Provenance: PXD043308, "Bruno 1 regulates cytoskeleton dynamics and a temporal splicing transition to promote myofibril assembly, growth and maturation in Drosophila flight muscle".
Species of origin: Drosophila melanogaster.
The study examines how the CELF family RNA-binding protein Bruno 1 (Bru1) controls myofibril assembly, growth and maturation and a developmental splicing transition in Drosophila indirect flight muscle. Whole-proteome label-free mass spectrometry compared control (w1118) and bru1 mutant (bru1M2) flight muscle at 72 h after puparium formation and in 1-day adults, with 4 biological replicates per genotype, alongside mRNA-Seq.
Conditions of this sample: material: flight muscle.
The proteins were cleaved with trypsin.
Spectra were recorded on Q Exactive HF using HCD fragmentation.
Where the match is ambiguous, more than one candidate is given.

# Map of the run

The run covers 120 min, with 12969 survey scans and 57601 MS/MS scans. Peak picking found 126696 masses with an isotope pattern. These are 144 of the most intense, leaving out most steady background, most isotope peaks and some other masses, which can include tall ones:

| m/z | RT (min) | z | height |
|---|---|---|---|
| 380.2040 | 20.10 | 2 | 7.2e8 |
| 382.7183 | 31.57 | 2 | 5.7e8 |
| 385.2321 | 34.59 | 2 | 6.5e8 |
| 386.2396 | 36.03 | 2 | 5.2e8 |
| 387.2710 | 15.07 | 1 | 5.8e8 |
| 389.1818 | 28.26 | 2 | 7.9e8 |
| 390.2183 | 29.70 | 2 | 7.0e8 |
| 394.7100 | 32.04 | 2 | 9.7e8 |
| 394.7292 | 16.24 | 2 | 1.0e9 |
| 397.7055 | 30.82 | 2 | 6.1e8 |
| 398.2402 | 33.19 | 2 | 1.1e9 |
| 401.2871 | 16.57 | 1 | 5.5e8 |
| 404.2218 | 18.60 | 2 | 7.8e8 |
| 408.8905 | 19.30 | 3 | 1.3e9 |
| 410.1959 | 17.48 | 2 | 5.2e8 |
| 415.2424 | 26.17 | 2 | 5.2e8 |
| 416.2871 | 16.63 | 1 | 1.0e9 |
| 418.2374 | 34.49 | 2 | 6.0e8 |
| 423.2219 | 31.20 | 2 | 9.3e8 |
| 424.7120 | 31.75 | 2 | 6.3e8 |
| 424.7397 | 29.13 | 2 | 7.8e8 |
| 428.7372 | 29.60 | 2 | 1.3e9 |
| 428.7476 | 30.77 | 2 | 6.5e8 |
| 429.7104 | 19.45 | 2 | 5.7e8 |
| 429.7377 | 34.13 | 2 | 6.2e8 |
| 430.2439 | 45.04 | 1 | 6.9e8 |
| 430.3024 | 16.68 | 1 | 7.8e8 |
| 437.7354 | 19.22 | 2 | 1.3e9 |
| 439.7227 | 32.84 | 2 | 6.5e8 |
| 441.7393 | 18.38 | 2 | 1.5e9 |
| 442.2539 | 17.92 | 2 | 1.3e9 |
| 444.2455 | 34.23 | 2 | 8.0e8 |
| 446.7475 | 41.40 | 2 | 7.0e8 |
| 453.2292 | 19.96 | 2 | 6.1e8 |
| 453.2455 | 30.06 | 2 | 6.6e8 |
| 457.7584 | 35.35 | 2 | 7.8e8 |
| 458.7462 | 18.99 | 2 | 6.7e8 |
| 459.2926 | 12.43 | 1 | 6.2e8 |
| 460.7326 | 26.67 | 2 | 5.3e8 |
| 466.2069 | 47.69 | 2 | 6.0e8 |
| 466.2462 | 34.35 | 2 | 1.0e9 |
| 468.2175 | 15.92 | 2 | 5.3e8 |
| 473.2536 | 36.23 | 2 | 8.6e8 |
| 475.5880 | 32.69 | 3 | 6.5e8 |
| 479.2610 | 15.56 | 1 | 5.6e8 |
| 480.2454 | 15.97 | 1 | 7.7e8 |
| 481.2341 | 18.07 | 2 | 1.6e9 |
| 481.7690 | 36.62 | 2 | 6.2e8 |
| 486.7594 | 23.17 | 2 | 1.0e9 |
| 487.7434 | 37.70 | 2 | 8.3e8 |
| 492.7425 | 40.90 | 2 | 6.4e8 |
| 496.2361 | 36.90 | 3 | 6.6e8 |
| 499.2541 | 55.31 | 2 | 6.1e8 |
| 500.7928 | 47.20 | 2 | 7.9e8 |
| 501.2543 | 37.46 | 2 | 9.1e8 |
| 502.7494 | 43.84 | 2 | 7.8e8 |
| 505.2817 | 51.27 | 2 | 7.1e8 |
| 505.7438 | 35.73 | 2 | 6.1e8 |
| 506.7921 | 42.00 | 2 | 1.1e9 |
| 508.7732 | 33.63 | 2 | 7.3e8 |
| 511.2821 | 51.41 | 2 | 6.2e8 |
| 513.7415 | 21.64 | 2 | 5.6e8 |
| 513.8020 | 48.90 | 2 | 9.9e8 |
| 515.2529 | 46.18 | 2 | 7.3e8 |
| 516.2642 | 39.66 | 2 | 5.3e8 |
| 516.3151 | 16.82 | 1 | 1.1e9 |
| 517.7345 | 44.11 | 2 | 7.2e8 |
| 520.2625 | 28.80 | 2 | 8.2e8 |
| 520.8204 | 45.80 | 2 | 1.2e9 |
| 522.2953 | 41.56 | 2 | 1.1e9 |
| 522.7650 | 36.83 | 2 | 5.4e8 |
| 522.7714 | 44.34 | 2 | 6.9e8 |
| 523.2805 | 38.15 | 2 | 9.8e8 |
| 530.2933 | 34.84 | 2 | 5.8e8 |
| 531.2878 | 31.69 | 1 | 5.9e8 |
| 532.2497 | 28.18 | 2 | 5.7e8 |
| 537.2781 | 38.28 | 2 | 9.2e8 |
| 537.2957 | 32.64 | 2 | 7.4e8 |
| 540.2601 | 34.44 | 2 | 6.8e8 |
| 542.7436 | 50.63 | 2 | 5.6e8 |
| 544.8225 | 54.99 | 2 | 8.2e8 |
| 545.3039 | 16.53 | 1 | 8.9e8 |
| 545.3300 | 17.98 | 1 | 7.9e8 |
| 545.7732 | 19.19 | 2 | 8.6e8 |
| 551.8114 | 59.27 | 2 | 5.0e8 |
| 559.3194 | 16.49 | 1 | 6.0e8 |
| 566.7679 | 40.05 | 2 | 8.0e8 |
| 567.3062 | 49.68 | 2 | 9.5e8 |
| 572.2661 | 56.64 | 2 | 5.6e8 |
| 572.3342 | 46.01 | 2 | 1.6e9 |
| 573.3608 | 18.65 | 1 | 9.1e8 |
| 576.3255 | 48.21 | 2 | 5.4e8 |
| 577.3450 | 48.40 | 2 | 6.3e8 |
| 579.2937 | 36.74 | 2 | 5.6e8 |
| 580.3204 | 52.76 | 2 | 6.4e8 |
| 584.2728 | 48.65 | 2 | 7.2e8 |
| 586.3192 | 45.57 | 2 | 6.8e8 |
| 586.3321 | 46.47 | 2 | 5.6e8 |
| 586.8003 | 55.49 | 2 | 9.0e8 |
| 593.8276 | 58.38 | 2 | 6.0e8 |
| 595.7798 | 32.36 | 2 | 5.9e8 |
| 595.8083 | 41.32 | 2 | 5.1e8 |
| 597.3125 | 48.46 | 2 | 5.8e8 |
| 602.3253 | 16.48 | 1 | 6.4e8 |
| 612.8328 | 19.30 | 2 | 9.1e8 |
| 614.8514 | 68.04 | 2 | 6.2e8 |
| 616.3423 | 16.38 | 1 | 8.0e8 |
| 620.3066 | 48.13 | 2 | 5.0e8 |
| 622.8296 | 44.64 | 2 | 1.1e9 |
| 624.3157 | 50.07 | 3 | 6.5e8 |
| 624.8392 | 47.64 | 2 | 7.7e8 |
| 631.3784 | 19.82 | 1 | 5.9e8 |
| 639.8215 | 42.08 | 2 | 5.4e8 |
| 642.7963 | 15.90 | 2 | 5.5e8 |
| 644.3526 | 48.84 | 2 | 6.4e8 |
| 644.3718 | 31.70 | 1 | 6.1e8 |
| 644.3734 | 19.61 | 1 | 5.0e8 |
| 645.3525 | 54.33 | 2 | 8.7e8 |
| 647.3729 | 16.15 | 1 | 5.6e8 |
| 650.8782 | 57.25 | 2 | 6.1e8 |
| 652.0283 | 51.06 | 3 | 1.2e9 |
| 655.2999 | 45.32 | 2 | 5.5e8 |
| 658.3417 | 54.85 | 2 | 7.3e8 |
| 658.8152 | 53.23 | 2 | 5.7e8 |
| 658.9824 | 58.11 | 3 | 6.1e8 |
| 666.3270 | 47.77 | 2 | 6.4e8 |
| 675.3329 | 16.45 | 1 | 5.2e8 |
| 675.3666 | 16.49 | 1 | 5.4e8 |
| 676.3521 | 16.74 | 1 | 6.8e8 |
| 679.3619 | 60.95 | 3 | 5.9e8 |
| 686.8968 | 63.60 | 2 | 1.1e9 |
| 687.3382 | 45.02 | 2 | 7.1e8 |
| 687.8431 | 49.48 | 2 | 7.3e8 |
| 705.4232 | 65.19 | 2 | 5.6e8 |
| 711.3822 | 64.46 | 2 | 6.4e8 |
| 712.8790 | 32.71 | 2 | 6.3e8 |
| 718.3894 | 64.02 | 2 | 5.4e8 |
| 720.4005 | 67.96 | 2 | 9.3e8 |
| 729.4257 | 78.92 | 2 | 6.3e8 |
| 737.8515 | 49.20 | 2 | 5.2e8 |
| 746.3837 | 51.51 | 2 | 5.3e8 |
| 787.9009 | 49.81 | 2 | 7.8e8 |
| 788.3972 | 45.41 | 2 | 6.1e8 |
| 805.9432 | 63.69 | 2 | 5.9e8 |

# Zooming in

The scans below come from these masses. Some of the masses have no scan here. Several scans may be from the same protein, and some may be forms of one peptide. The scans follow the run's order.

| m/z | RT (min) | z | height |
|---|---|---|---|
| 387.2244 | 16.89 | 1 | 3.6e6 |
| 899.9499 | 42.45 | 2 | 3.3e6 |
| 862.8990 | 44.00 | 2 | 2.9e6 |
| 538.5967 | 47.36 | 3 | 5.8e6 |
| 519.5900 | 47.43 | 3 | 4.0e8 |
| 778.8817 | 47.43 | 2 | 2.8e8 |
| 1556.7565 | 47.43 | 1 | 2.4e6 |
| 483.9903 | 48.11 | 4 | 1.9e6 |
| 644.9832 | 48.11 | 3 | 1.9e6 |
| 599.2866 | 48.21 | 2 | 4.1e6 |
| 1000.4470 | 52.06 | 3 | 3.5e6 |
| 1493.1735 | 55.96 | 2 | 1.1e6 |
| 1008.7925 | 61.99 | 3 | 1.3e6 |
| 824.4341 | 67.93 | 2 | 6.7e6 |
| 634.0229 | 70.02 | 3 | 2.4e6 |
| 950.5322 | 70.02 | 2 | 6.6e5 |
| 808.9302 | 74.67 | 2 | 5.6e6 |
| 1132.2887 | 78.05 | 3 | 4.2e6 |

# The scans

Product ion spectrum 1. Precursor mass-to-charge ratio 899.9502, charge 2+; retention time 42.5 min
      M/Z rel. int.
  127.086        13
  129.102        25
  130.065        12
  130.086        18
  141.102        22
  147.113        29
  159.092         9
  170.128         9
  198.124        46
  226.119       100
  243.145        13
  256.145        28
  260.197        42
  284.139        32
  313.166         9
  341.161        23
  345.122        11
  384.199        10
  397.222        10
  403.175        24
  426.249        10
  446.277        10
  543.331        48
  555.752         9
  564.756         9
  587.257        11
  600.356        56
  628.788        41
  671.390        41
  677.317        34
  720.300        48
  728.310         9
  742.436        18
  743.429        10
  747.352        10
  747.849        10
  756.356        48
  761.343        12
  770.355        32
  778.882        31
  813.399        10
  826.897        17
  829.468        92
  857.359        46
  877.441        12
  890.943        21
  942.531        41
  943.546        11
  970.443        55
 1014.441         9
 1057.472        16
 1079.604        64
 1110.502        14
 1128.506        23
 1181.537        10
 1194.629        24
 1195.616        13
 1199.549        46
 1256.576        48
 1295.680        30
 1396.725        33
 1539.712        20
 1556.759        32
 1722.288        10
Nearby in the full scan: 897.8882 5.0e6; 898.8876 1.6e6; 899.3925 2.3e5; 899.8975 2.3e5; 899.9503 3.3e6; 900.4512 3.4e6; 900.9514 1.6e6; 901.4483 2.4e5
Top hit: GK[Carbamidomethyl]C[Carbamidomethyl]TTDHISAAGPWLK (prob. 0.50) or [Carbamidomethyl]-GKC[Carbamidomethyl]TTDHISAAGPWLK (prob. 0.25)
Peak identities (top candidate):
| m/z | ion |
|---|---|
| 129.102 | y1-H2O |
| 130.086 | y1-NH3 |
| 147.113 | y1 |
| 159.092 | imm(W) |
| 226.119 | b2-NH3 |
| 243.145 | b2 |
| 256.145 | internal PW-CO |
| 260.197 | y2 |
| 284.139 | internal PW |
| 341.161 | internal GPW |
| 397.222 | internal PWL |
| 403.175 | b3 |
| 446.277 | y3 |
| 543.331 | y4 |
| 555.752 | b10-H2O(2+) |
| 564.756 | b10(2+) |
| 587.257 | b5-H2O |
| 600.356 | y5 |
| 628.788 | b12(2+) |
| 671.390 | y6 |
| 677.317 | b13(2+) |
| 720.300 | b6 |
| 742.436 | y7 |
| 761.343 | b14-H2O(2+) |
| 770.355 | b14(2+) |
| 778.882 | y14(2+) |
| 826.897 | b15(2+) |
| 829.468 | y8 |
| 857.359 | b7 |
| 890.943 | precursor-H2O(2+) |
| 970.443 | b8 |
| 1057.472 | b9 |
| 1079.604 | y10 |
| 1110.502 | b10-H2O |
| 1128.506 | b10 |
| 1181.537 | b11-H2O |
| 1194.629 | y11 |
| 1199.549 | b11 |
| 1256.576 | b12 |
| 1295.680 | y12 |
| 1396.725 | y13 |
| 1539.712 | b14 |
| 1556.759 | y14 |

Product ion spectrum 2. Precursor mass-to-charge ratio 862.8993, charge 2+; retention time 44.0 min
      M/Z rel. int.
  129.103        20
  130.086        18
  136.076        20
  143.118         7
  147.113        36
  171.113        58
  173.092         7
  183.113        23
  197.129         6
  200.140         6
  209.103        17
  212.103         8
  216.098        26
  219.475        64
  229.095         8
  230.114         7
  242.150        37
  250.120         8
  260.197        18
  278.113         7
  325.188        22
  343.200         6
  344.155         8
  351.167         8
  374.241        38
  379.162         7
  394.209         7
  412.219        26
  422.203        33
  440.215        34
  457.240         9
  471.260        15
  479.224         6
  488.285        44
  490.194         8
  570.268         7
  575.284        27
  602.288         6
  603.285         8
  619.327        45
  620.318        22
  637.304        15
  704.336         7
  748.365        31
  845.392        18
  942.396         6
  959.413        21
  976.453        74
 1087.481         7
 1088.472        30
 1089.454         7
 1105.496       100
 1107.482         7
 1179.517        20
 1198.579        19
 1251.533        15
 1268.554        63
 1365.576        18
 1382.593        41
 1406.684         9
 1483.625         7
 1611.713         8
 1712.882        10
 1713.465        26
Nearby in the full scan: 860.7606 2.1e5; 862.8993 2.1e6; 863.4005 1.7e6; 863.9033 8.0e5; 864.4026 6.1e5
Top hit: IGATNYENNEMNNIK (prob. 0.99)
Peak identities:
| m/z | ion |
|---|---|
| 129.103 | y1-H2O |
| 130.086 | y1-NH3 |
| 136.076 | imm(Y) |
| 143.118 | a2 |
| 147.113 | y1 |
| 171.113 | b2 |
| 173.092 | internal AT |
| 212.103 | internal GAT-H2O |
| 216.098 | internal TN |
| 229.095 | internal NN |
| 230.114 | internal GAT |
| 242.150 | b3 |
| 250.120 | internal NY-CO |
| 260.197 | y2 |
| 278.113 | internal NY |
| 325.188 | b4-H2O |
| 343.200 | b4 |
| 344.155 | internal GATN |
| 374.241 | y3 |
| 379.162 | internal TNY |
| 440.215 | b5-NH3 |
| 457.240 | b5 |
| 471.260 | y4-NH3 |
| 488.285 | y4 |
| 602.288 | b6-H2O |
| 603.285 | b6-NH3 |
| 619.327 | y5 |
| 748.365 | y6 |
| 959.413 | b9-H2O |
| 976.453 | y8 |
| 1087.481 | y9-H2O |
| 1088.472 | b10-H2O |
| 1089.454 | b10-NH3 |
| 1105.496 | y9 |
| 1251.533 | y10-NH3 |
| 1268.554 | y10 |
| 1365.576 | y11-NH3 |
| 1382.593 | y11 |
| 1611.713 | y14 |

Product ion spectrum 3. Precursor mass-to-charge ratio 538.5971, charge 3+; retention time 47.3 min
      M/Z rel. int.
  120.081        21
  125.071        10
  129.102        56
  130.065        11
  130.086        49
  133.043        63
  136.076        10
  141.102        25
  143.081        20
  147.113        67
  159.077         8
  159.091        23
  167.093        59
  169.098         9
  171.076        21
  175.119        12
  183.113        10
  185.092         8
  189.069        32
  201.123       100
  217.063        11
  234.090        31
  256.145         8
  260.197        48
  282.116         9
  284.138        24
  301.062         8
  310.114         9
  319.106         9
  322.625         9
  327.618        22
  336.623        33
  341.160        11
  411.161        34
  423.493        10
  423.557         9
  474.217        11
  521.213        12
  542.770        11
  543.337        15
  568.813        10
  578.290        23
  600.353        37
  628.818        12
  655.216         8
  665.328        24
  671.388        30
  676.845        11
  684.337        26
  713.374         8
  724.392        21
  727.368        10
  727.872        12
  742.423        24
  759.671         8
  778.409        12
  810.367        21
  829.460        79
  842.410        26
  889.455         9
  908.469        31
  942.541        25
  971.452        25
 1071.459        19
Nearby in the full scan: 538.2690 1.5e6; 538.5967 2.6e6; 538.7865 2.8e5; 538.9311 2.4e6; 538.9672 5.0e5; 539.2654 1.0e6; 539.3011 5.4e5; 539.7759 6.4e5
Top hit: C[Carbamidomethyl]TTDH[Carbamidomethyl]ISAAGPWLK (prob. 0.80) or [Carbamidomethyl]-C[Carbamidomethyl]TTDHISAAGPWLK (prob. 0.05)
Peak identities (top candidate):
| m/z | ion |
|---|---|
| 129.102 | y1-H2O |
| 130.086 | y1-NH3 |
| 133.043 | a1 |
| 143.081 | internal AA |
| 147.113 | y1 |
| 159.077 | internal SA |
| 159.091 | imm(W) |
| 183.113 | internal IS-H2O |
| 201.123 | internal IS |
| 234.090 | a2 |
| 256.145 | internal PW-CO |
| 260.197 | y2 |
| 284.138 | internal PW |
| 310.114 | internal DH[Carbamidomethyl] |
| 327.618 | b5-H2O(2+) |
| 336.623 | b5(2+) |
| 341.160 | internal GPW |
| 411.161 | internal TDH[Carbamidomethyl] |
| 543.337 | y4 |
| 568.813 | y10(2+) |
| 600.353 | y5 |
| 671.388 | y6 |
| 676.845 | y12(2+) |
| 727.368 | y13(2+) |
| 727.872 | y13(2+) 13C |
| 742.423 | y7 |
| 829.460 | y8 |
| 942.541 | y9 |
| 1071.459 | b10 |

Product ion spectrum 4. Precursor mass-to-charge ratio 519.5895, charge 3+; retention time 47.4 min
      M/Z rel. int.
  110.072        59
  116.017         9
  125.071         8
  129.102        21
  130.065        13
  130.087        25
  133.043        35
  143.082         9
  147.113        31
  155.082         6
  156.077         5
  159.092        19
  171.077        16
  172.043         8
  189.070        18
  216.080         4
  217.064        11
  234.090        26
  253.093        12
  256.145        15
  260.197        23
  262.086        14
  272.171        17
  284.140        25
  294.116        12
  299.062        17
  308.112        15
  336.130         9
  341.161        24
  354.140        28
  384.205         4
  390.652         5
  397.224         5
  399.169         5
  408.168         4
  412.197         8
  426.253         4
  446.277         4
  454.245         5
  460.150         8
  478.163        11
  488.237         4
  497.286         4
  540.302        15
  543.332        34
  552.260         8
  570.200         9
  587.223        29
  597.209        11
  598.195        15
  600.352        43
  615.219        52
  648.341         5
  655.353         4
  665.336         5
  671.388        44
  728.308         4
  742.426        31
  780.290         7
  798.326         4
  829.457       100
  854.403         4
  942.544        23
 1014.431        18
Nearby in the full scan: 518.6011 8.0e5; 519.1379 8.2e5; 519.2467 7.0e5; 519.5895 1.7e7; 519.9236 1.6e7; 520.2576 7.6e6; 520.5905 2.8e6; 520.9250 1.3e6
Top hit: C[Carbamidomethyl]TTDHISAAGPWLK (prob. 0.99)
Peak identities:
| m/z | ion |
|---|---|
| 110.072 | imm(H) |
| 129.102 | y1-H2O |
| 130.087 | y1-NH3 |
| 133.043 | a1 |
| 143.082 | internal AA |
| 147.113 | y1 |
| 155.082 | internal GP |
| 159.092 | imm(W) |
| 234.090 | a2 |
| 253.093 | internal DH |
| 256.145 | internal PW-CO |
| 260.197 | y2 |
| 262.086 | b2 |
| 272.171 | y4(2+) |
| 284.140 | internal PW |
| 308.112 | b5(2+) |
| 336.130 | internal TDH-H2O |
| 341.161 | internal GPW |
| 354.140 | internal TDH |
| 397.224 | internal PWL |
| 399.169 | b7-H2O(2+) |
| 408.168 | b7(2+) |
| 412.197 | internal AGPW |
| 446.277 | y3 |
| 454.245 | internal GPWL |
| 460.150 | b4-H2O |
| 478.163 | b4 |
| 540.302 | y10(2+) |
| 543.332 | y4 |
| 587.223 | a5 |
| 597.209 | b5-H2O |
| 600.352 | y5 |
| 615.219 | b5 |
| 648.341 | y12(2+) |
| 671.388 | y6 |
| 728.308 | b6 |
| 742.426 | y7 |
| 829.457 | y8 |
| 942.544 | y9 |
| 1014.431 | b10 |

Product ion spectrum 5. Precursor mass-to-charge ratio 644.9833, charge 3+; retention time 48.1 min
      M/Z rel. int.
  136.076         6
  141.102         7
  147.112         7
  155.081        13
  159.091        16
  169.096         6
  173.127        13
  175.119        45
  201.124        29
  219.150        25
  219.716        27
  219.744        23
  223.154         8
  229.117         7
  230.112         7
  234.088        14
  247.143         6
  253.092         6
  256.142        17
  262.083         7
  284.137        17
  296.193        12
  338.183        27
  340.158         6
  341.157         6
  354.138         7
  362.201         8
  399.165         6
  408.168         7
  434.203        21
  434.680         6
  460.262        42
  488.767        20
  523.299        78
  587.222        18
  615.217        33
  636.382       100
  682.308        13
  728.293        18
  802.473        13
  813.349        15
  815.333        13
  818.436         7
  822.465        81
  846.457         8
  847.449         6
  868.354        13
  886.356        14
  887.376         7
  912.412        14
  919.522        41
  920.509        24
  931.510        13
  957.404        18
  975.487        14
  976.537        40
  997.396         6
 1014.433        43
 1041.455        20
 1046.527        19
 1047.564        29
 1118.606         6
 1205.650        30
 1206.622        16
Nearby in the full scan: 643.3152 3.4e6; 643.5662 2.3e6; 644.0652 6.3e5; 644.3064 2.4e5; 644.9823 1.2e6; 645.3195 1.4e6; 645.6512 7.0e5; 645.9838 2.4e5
Relative to scan 4, this peptide measures about 376.18 Da heavier. Shared peaks include that scan's b2, b5, b6, b7(2+) and b10. Shifted by that mass, divided by the ion's charge: that scan's y1 to 523.299 (y3 here), y2 to 636.382 (y4 here), y3 to 822.465 (y5 here), y4 to 919.522 (y6 here), y4(2+) to 460.262 (y6(2+) here).
Top hit: C[Carbamidomethyl]TTDHISAAGPWLK[Carbamidomethyl]YR (prob. 0.90)
Peak identities:
| m/z | ion |
|---|---|
| 136.076 | imm(Y) |
| 155.081 | internal GP |
| 159.091 | imm(W) |
| 173.127 | internal IS-CO |
| 175.119 | y1 |
| 201.124 | internal IS |
| 230.112 | internal SAA |
| 234.088 | a2 |
| 253.092 | internal DH |
| 256.142 | internal PW-CO |
| 262.083 | b2 |
| 284.137 | internal PW |
| 338.183 | y2 |
| 341.157 | internal GPW |
| 354.138 | internal TDH |
| 399.165 | b7-H2O(2+) |
| 408.168 | b7(2+) |
| 434.680 | b8-H2O(2+) |
| 460.262 | y6(2+) |
| 488.767 | y7(2+) |
| 523.299 | y3 |
| 587.222 | a5 |
| 615.217 | b5 |
| 636.382 | y4 |
| 728.293 | b6 |
| 815.333 | b7 |
| 822.465 | y5 |
| 868.354 | b8-H2O |
| 886.356 | b8 |
| 919.522 | y6 |
| 957.404 | b9 |
| 976.537 | y7 |
| 1014.433 | b10 |
| 1047.564 | y8 |
| 1118.606 | y9 |
| 1205.650 | y10 |

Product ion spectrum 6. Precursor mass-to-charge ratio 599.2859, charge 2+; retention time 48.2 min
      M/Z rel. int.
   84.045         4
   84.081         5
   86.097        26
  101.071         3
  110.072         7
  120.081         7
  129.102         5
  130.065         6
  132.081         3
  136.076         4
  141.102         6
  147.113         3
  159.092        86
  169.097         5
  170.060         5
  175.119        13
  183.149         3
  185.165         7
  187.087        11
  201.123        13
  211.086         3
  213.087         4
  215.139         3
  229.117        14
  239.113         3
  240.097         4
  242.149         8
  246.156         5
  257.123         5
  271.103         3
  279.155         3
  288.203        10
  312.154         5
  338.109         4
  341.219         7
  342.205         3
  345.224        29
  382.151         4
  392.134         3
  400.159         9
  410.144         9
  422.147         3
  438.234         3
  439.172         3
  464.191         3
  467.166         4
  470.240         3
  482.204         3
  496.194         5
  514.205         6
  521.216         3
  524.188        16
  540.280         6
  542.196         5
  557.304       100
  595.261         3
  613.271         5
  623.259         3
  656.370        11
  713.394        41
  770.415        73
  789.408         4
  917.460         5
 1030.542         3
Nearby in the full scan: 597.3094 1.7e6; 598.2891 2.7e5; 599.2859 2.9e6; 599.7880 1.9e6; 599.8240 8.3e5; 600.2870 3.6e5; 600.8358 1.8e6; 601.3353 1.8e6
Top hit: N[Ammonia-loss]GSWGGVPDVAR (prob. 0.65)
Peak identities:
| m/z | ion |
|---|---|
| 159.092 | imm(W) |
| 175.119 | y1 |
| 213.087 | internal PD |
| 246.156 | y2 |
| 312.154 | internal VPD |
| 345.224 | y3 |
| 410.144 | b4-H2O |
| 467.166 | b5-H2O |
| 470.240 | y9-NH3(2+) |
| 514.205 | a6 |
| 524.188 | b6-H2O |
| 540.280 | y5-NH3 |
| 542.196 | b6 |
| 557.304 | y5 |
| 623.259 | b7-H2O |
| 656.370 | y6 |
| 713.394 | y7 |
| 770.415 | y8 |

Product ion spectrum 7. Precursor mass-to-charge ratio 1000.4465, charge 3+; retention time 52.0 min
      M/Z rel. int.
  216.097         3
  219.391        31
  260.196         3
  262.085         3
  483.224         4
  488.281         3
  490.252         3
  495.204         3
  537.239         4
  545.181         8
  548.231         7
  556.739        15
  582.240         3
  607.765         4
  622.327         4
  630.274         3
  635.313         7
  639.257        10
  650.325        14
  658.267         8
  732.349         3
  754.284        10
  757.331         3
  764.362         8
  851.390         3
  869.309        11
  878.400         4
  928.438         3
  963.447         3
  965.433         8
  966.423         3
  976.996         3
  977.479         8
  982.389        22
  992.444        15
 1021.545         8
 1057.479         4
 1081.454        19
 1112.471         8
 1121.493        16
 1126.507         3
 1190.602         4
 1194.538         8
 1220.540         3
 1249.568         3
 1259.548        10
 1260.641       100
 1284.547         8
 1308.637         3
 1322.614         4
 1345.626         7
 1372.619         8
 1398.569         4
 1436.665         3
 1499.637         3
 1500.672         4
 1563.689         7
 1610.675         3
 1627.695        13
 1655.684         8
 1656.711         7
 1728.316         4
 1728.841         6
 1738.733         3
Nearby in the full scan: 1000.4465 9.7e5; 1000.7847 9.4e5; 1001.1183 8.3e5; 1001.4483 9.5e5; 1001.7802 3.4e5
Top hit: GHLDNISNNM[Oxidation]FIGATNYENNEM[Oxidation]NNIK (prob. 0.99)
Peak identities:
| m/z | ion |
|---|---|
| 260.196 | y2 |
| 483.224 | b9(2+) |
| 488.281 | y4 |
| 537.239 | b5 |
| 548.231 | b10-NH3(2+) |
| 556.739 | b10(2+) |
| 622.327 | a6 |
| 630.274 | b11(2+) |
| 635.313 | y5 |
| 650.325 | b6 |
| 764.362 | y6 |
| 851.390 | b8 |
| 878.400 | y7 |
| 928.438 | y8-CH4SO |
| 965.433 | b9 |
| 992.444 | y8 |
| 1112.471 | b10 |
| 1121.493 | y9 |
| 1259.548 | b11 |
| 1284.547 | y10 |
| 1372.619 | b12 |
| 1398.569 | y11 |
| 1499.637 | y12 |
| 1500.672 | b14 |
| 1563.689 | y14-CH4SO |
| 1610.675 | y14-NH3 |
| 1627.695 | y14 |

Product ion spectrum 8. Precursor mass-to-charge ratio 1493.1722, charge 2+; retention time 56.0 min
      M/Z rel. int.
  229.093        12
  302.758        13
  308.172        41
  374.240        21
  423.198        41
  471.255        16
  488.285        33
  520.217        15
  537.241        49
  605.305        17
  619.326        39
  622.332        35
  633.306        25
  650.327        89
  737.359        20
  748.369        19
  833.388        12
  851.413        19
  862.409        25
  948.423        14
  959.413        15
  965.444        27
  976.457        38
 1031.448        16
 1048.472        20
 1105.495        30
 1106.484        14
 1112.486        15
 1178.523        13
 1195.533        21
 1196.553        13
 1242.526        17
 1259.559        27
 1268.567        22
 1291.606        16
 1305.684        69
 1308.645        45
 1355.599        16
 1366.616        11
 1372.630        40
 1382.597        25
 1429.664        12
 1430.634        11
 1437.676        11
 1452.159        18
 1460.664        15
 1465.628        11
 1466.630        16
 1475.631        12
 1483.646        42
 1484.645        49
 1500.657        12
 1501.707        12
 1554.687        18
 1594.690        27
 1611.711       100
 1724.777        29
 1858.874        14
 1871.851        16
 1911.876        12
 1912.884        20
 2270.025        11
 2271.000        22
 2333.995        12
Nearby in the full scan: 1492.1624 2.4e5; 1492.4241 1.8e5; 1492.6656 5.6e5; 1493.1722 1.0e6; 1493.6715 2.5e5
Top hit: GHLDNISNNM[Oxidation]FIGATNYENNEMNNIK at M+2 (prob. 0.99)
Peak identities:
| m/z | ion |
|---|---|
| 229.093 | internal NN |
| 308.172 | b3 |
| 374.240 | y3 |
| 423.198 | b4 |
| 471.255 | y4-NH3 |
| 488.285 | y4 |
| 520.217 | b5-NH3 |
| 537.241 | b5 |
| 619.326 | y5 |
| 622.332 | a6 |
| 633.306 | b6-NH3 |
| 650.327 | b6 |
| 737.359 | b7 |
| 748.369 | y6 |
| 833.388 | b8-H2O |
| 851.413 | b8 |
| 862.409 | y7 |
| 948.423 | b9-NH3 |
| 959.413 | y8-NH3 |
| 965.444 | b9 |
| 976.457 | y8 |
| 1105.495 | y9 |
| 1112.486 | b10 |
| 1242.526 | b11-NH3 |
| 1259.559 | b11 |
| 1268.567 | y10 |
| 1355.599 | b12-NH3 |
| 1372.630 | b12 |
| 1382.597 | y11 |
| 1429.664 | b13 |
| 1465.628 | y12-H2O |
| 1466.630 | y12-NH3 |
| 1483.646 | y12 |
| 1484.645 | y12 13C |
| 1554.687 | y13 |
| 1594.690 | y14-NH3 |
| 1611.711 | y14 |
| 1724.777 | y15 |
| 1871.851 | y16 |
| 2270.025 | y20-CH4SO |
| 2333.995 | y20 |

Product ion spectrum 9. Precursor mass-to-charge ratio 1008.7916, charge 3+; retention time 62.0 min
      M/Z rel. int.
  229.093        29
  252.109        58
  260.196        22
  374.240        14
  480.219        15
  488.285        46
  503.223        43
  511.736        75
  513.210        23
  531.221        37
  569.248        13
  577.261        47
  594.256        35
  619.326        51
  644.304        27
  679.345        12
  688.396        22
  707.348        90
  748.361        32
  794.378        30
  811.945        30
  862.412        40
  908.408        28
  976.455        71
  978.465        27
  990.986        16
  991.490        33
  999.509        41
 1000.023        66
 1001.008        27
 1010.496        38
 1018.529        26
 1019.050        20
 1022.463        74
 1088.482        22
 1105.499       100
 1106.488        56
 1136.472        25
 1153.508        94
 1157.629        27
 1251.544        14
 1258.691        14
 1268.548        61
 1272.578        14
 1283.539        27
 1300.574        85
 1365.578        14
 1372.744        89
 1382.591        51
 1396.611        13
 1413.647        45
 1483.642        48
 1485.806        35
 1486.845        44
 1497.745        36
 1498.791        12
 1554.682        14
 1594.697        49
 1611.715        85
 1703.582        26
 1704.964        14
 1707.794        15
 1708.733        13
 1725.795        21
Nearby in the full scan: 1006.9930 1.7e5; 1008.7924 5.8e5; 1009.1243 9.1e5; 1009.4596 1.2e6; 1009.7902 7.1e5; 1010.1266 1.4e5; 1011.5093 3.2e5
Top hit: GH[Carbamidomethyl]LDNISNNMFIGATNYENNEMNNIK (prob. 0.50) or [Carbamidomethyl]-GHLDNISNNMFIGATNYENNEMNNIK (prob. 0.25)
Peak identities (top candidate):
| m/z | ion |
|---|---|
| 229.093 | internal NN |
| 252.109 | b2 |
| 260.196 | y2 |
| 374.240 | y3 |
| 480.219 | b4 |
| 488.285 | y4 |
| 503.223 | b9-NH3(2+) |
| 511.736 | b9(2+) |
| 577.261 | b10(2+) |
| 594.256 | b5 |
| 619.326 | y5 |
| 707.348 | b6 |
| 748.361 | y6 |
| 794.378 | b7 |
| 862.412 | y7 |
| 908.408 | b8 |
| 976.455 | y8 |
| 1022.463 | b9 |
| 1088.482 | y9-NH3 |
| 1105.499 | y9 |
| 1136.472 | b10-NH3 |
| 1153.508 | b10 |
| 1251.544 | y10-NH3 |
| 1268.548 | y10 |
| 1272.578 | a11 |
| 1283.539 | b11-NH3 |
| 1300.574 | b11 |
| 1365.578 | y11-NH3 |
| 1382.591 | y11 |
| 1396.611 | b12-NH3 |
| 1413.647 | b12 |
| 1483.642 | y12 |
| 1554.682 | y13 |
| 1594.697 | y14-NH3 |
| 1611.715 | y14 |
| 1707.794 | y15-NH3 |

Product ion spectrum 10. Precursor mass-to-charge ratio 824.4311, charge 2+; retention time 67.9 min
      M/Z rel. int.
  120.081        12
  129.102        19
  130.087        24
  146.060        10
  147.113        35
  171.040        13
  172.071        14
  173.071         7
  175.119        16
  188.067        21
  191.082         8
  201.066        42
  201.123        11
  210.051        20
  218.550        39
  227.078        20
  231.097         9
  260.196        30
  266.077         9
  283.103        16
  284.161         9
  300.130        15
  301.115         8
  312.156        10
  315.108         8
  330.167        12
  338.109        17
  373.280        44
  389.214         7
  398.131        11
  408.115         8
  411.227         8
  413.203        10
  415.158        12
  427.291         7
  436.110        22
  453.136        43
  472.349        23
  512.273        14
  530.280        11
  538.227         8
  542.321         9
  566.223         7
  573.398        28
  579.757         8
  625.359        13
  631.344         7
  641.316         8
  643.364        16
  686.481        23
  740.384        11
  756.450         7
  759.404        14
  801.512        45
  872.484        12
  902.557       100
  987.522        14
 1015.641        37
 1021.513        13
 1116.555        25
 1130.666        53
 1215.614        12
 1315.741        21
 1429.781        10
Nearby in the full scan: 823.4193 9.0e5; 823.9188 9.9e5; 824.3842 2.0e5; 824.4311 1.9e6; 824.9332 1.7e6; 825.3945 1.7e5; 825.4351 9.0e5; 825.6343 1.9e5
Top hit: W[Dioxidation]NGQDLTDLTVLIK (prob. 0.90)
Peak identities:
| m/z | ion |
|---|---|
| 129.102 | y1-H2O |
| 130.087 | y1-NH3 |
| 147.113 | y1 |
| 172.071 | internal NG |
| 191.082 | a1 |
| 201.123 | internal TV |
| 260.196 | y2 |
| 300.130 | internal NGQ |
| 301.115 | internal GQD |
| 312.156 | internal DLT-H2O |
| 315.108 | b2-H2O |
| 330.167 | internal DLT |
| 373.280 | y3 |
| 415.158 | internal NGQD |
| 427.291 | internal LTVL |
| 472.349 | y4 |
| 573.398 | y5 |
| 686.481 | y6 |
| 801.512 | y7 |
| 902.557 | y8 |
| 1015.641 | y9 |
| 1130.666 | y10 |
| 1315.741 | y12 |
| 1429.781 | y13 |

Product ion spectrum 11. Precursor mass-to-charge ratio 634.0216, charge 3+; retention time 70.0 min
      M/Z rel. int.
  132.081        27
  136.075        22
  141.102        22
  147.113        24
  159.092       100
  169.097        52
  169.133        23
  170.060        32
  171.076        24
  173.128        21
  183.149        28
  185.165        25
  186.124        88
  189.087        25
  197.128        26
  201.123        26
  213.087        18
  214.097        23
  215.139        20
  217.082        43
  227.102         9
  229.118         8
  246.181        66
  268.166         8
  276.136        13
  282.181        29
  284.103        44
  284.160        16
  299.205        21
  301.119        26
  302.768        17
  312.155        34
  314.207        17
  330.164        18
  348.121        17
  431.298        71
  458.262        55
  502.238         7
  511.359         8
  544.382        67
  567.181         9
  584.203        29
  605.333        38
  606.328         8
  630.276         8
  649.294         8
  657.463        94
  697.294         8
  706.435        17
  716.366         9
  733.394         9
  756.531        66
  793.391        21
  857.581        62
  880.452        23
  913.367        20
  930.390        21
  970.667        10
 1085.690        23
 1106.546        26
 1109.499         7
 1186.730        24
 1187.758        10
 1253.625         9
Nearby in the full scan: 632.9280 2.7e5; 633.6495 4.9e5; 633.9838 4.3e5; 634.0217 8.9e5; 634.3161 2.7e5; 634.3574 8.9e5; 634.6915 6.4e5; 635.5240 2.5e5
Top hit: WNGQDLTDLTVLIK[Carbamidomethyl]VK (prob. 0.90)
Peak identities:
| m/z | ion |
|---|---|
| 147.113 | y1 |
| 159.092 | imm(W) |
| 173.128 | internal TV-CO |
| 189.087 | internal TD-CO |
| 197.128 | internal LT-H2O |
| 201.123 | internal TV |
| 215.139 | internal LT |
| 217.082 | internal TD |
| 229.118 | internal DL |
| 246.181 | y2 |
| 284.103 | b2-NH3 |
| 299.205 | internal IK[Carbamidomethyl] |
| 312.155 | internal DLT-H2O |
| 314.207 | internal LTV |
| 330.164 | internal DLT |
| 431.298 | y3 |
| 511.359 | internal VLIK[Carbamidomethyl] |
| 544.382 | y4 |
| 584.203 | b5-NH3 |
| 657.463 | y5 |
| 697.294 | b6-NH3 |
| 756.531 | y6 |
| 857.581 | y7 |
| 913.367 | b8-NH3 |
| 930.390 | b8 |
| 970.667 | y8 |
| 1085.690 | y9 |
| 1186.730 | y10 |

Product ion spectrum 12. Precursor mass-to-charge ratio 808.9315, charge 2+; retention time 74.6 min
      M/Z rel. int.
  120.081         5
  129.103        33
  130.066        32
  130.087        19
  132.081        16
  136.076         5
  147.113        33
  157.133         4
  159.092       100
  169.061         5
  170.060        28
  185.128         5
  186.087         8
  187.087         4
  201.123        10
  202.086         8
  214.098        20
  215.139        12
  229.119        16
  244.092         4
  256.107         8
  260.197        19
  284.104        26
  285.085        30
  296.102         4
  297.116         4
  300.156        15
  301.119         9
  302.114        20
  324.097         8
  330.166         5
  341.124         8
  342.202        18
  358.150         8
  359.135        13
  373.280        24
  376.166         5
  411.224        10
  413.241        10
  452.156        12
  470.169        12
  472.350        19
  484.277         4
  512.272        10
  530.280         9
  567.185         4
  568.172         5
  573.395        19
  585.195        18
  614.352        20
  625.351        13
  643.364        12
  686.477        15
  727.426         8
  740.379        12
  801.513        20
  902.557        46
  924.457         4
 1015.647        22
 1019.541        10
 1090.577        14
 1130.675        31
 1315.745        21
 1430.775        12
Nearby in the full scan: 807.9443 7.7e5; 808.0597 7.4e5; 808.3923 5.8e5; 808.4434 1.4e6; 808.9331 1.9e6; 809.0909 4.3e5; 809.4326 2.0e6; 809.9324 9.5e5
Against scan 10, the neutral mass is about 31.00 Da lighter. Shared peaks include scan 10's y4, y5, y6, y7, y8, y9, y10 and y12.
Top hit: WN[Deamidated]GQDLTDLTVLIK (prob. 0.99)
Peak identities:
| m/z | ion |
|---|---|
| 129.103 | y1-H2O |
| 130.087 | y1-NH3 |
| 147.113 | y1 |
| 159.092 | imm(W) |
| 186.087 | internal GQ |
| 201.123 | internal TV |
| 215.139 | internal LT |
| 229.119 | internal DL |
| 244.092 | internal QD |
| 260.197 | y2 |
| 284.104 | b2-H2O |
| 285.085 | b2-NH3 |
| 302.114 | b2 |
| 330.166 | internal DLT |
| 341.124 | b3-H2O |
| 359.135 | b3 |
| 373.280 | y3 |
| 470.169 | b4-NH3 |
| 472.350 | y4 |
| 573.395 | y5 |
| 585.195 | b5-NH3 |
| 686.477 | y6 |
| 801.513 | y7 |
| 902.557 | y8 |
| 1015.647 | y9 |
| 1130.675 | y10 |
| 1315.745 | y12 |
| 1430.775 | y13 |

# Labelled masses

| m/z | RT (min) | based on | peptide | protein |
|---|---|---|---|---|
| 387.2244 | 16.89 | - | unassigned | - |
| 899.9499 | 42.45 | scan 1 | GK[Carbamidomethyl]C[Carbamidomethyl]TTDHISAAGPWLK (only a guess) | mAcon1, if the peptide is right |
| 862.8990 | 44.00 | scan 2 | IGATNYENNEMNNIK | mAcon1 |
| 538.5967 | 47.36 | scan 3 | C[Carbamidomethyl]TTDH[Carbamidomethyl]ISAAGPWLK (site uncertain) | mAcon1 |
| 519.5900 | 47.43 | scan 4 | C[Carbamidomethyl]TTDHISAAGPWLK | mAcon1 |
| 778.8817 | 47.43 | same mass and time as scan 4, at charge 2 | C[Carbamidomethyl]TTDHISAAGPWLK | mAcon1 |
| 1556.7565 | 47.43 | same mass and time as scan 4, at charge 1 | C[Carbamidomethyl]TTDHISAAGPWLK | mAcon1 |
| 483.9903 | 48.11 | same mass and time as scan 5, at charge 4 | C[Carbamidomethyl]TTDHISAAGPWLK[Carbamidomethyl]YR | mAcon1 |
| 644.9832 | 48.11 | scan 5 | C[Carbamidomethyl]TTDHISAAGPWLK[Carbamidomethyl]YR | mAcon1 |
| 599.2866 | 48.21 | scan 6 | N[Ammonia-loss]GSWGGVPDVAR (uncertain) | mAcon1, if the peptide is right |
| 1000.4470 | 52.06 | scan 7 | GHLDNISNNM[Oxidation]FIGATNYENNEM[Oxidation]NNIK | mAcon1 |
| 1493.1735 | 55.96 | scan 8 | GHLDNISNNM[Oxidation]FIGATNYENNEMNNIK at M+2 | mAcon1 |
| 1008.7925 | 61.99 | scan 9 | GH[Carbamidomethyl]LDNISNNMFIGATNYENNEMNNIK (only a guess) | mAcon1, if the peptide is right |
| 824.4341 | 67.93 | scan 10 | W[Dioxidation]NGQDLTDLTVLIK | mAcon1 |
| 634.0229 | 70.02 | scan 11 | WNGQDLTDLTVLIK[Carbamidomethyl]VK | mAcon1 |
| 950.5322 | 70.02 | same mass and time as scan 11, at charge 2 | WNGQDLTDLTVLIK[Carbamidomethyl]VK | mAcon1 |
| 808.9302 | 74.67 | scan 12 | WN[Deamidated]GQDLTDLTVLIK | mAcon1 |
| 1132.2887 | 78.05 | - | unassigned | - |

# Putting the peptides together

- Scans 2, 3, 4, 5, 7, 8, 10, 11 and 12: 6 peptides of Aconitate hydratase, mitochondrial (mAcon1, Q9VIE8). These scans cover residues 582-597 and 600-641 of its 787 residues. Scans 1, 6 and 9 may belong here too.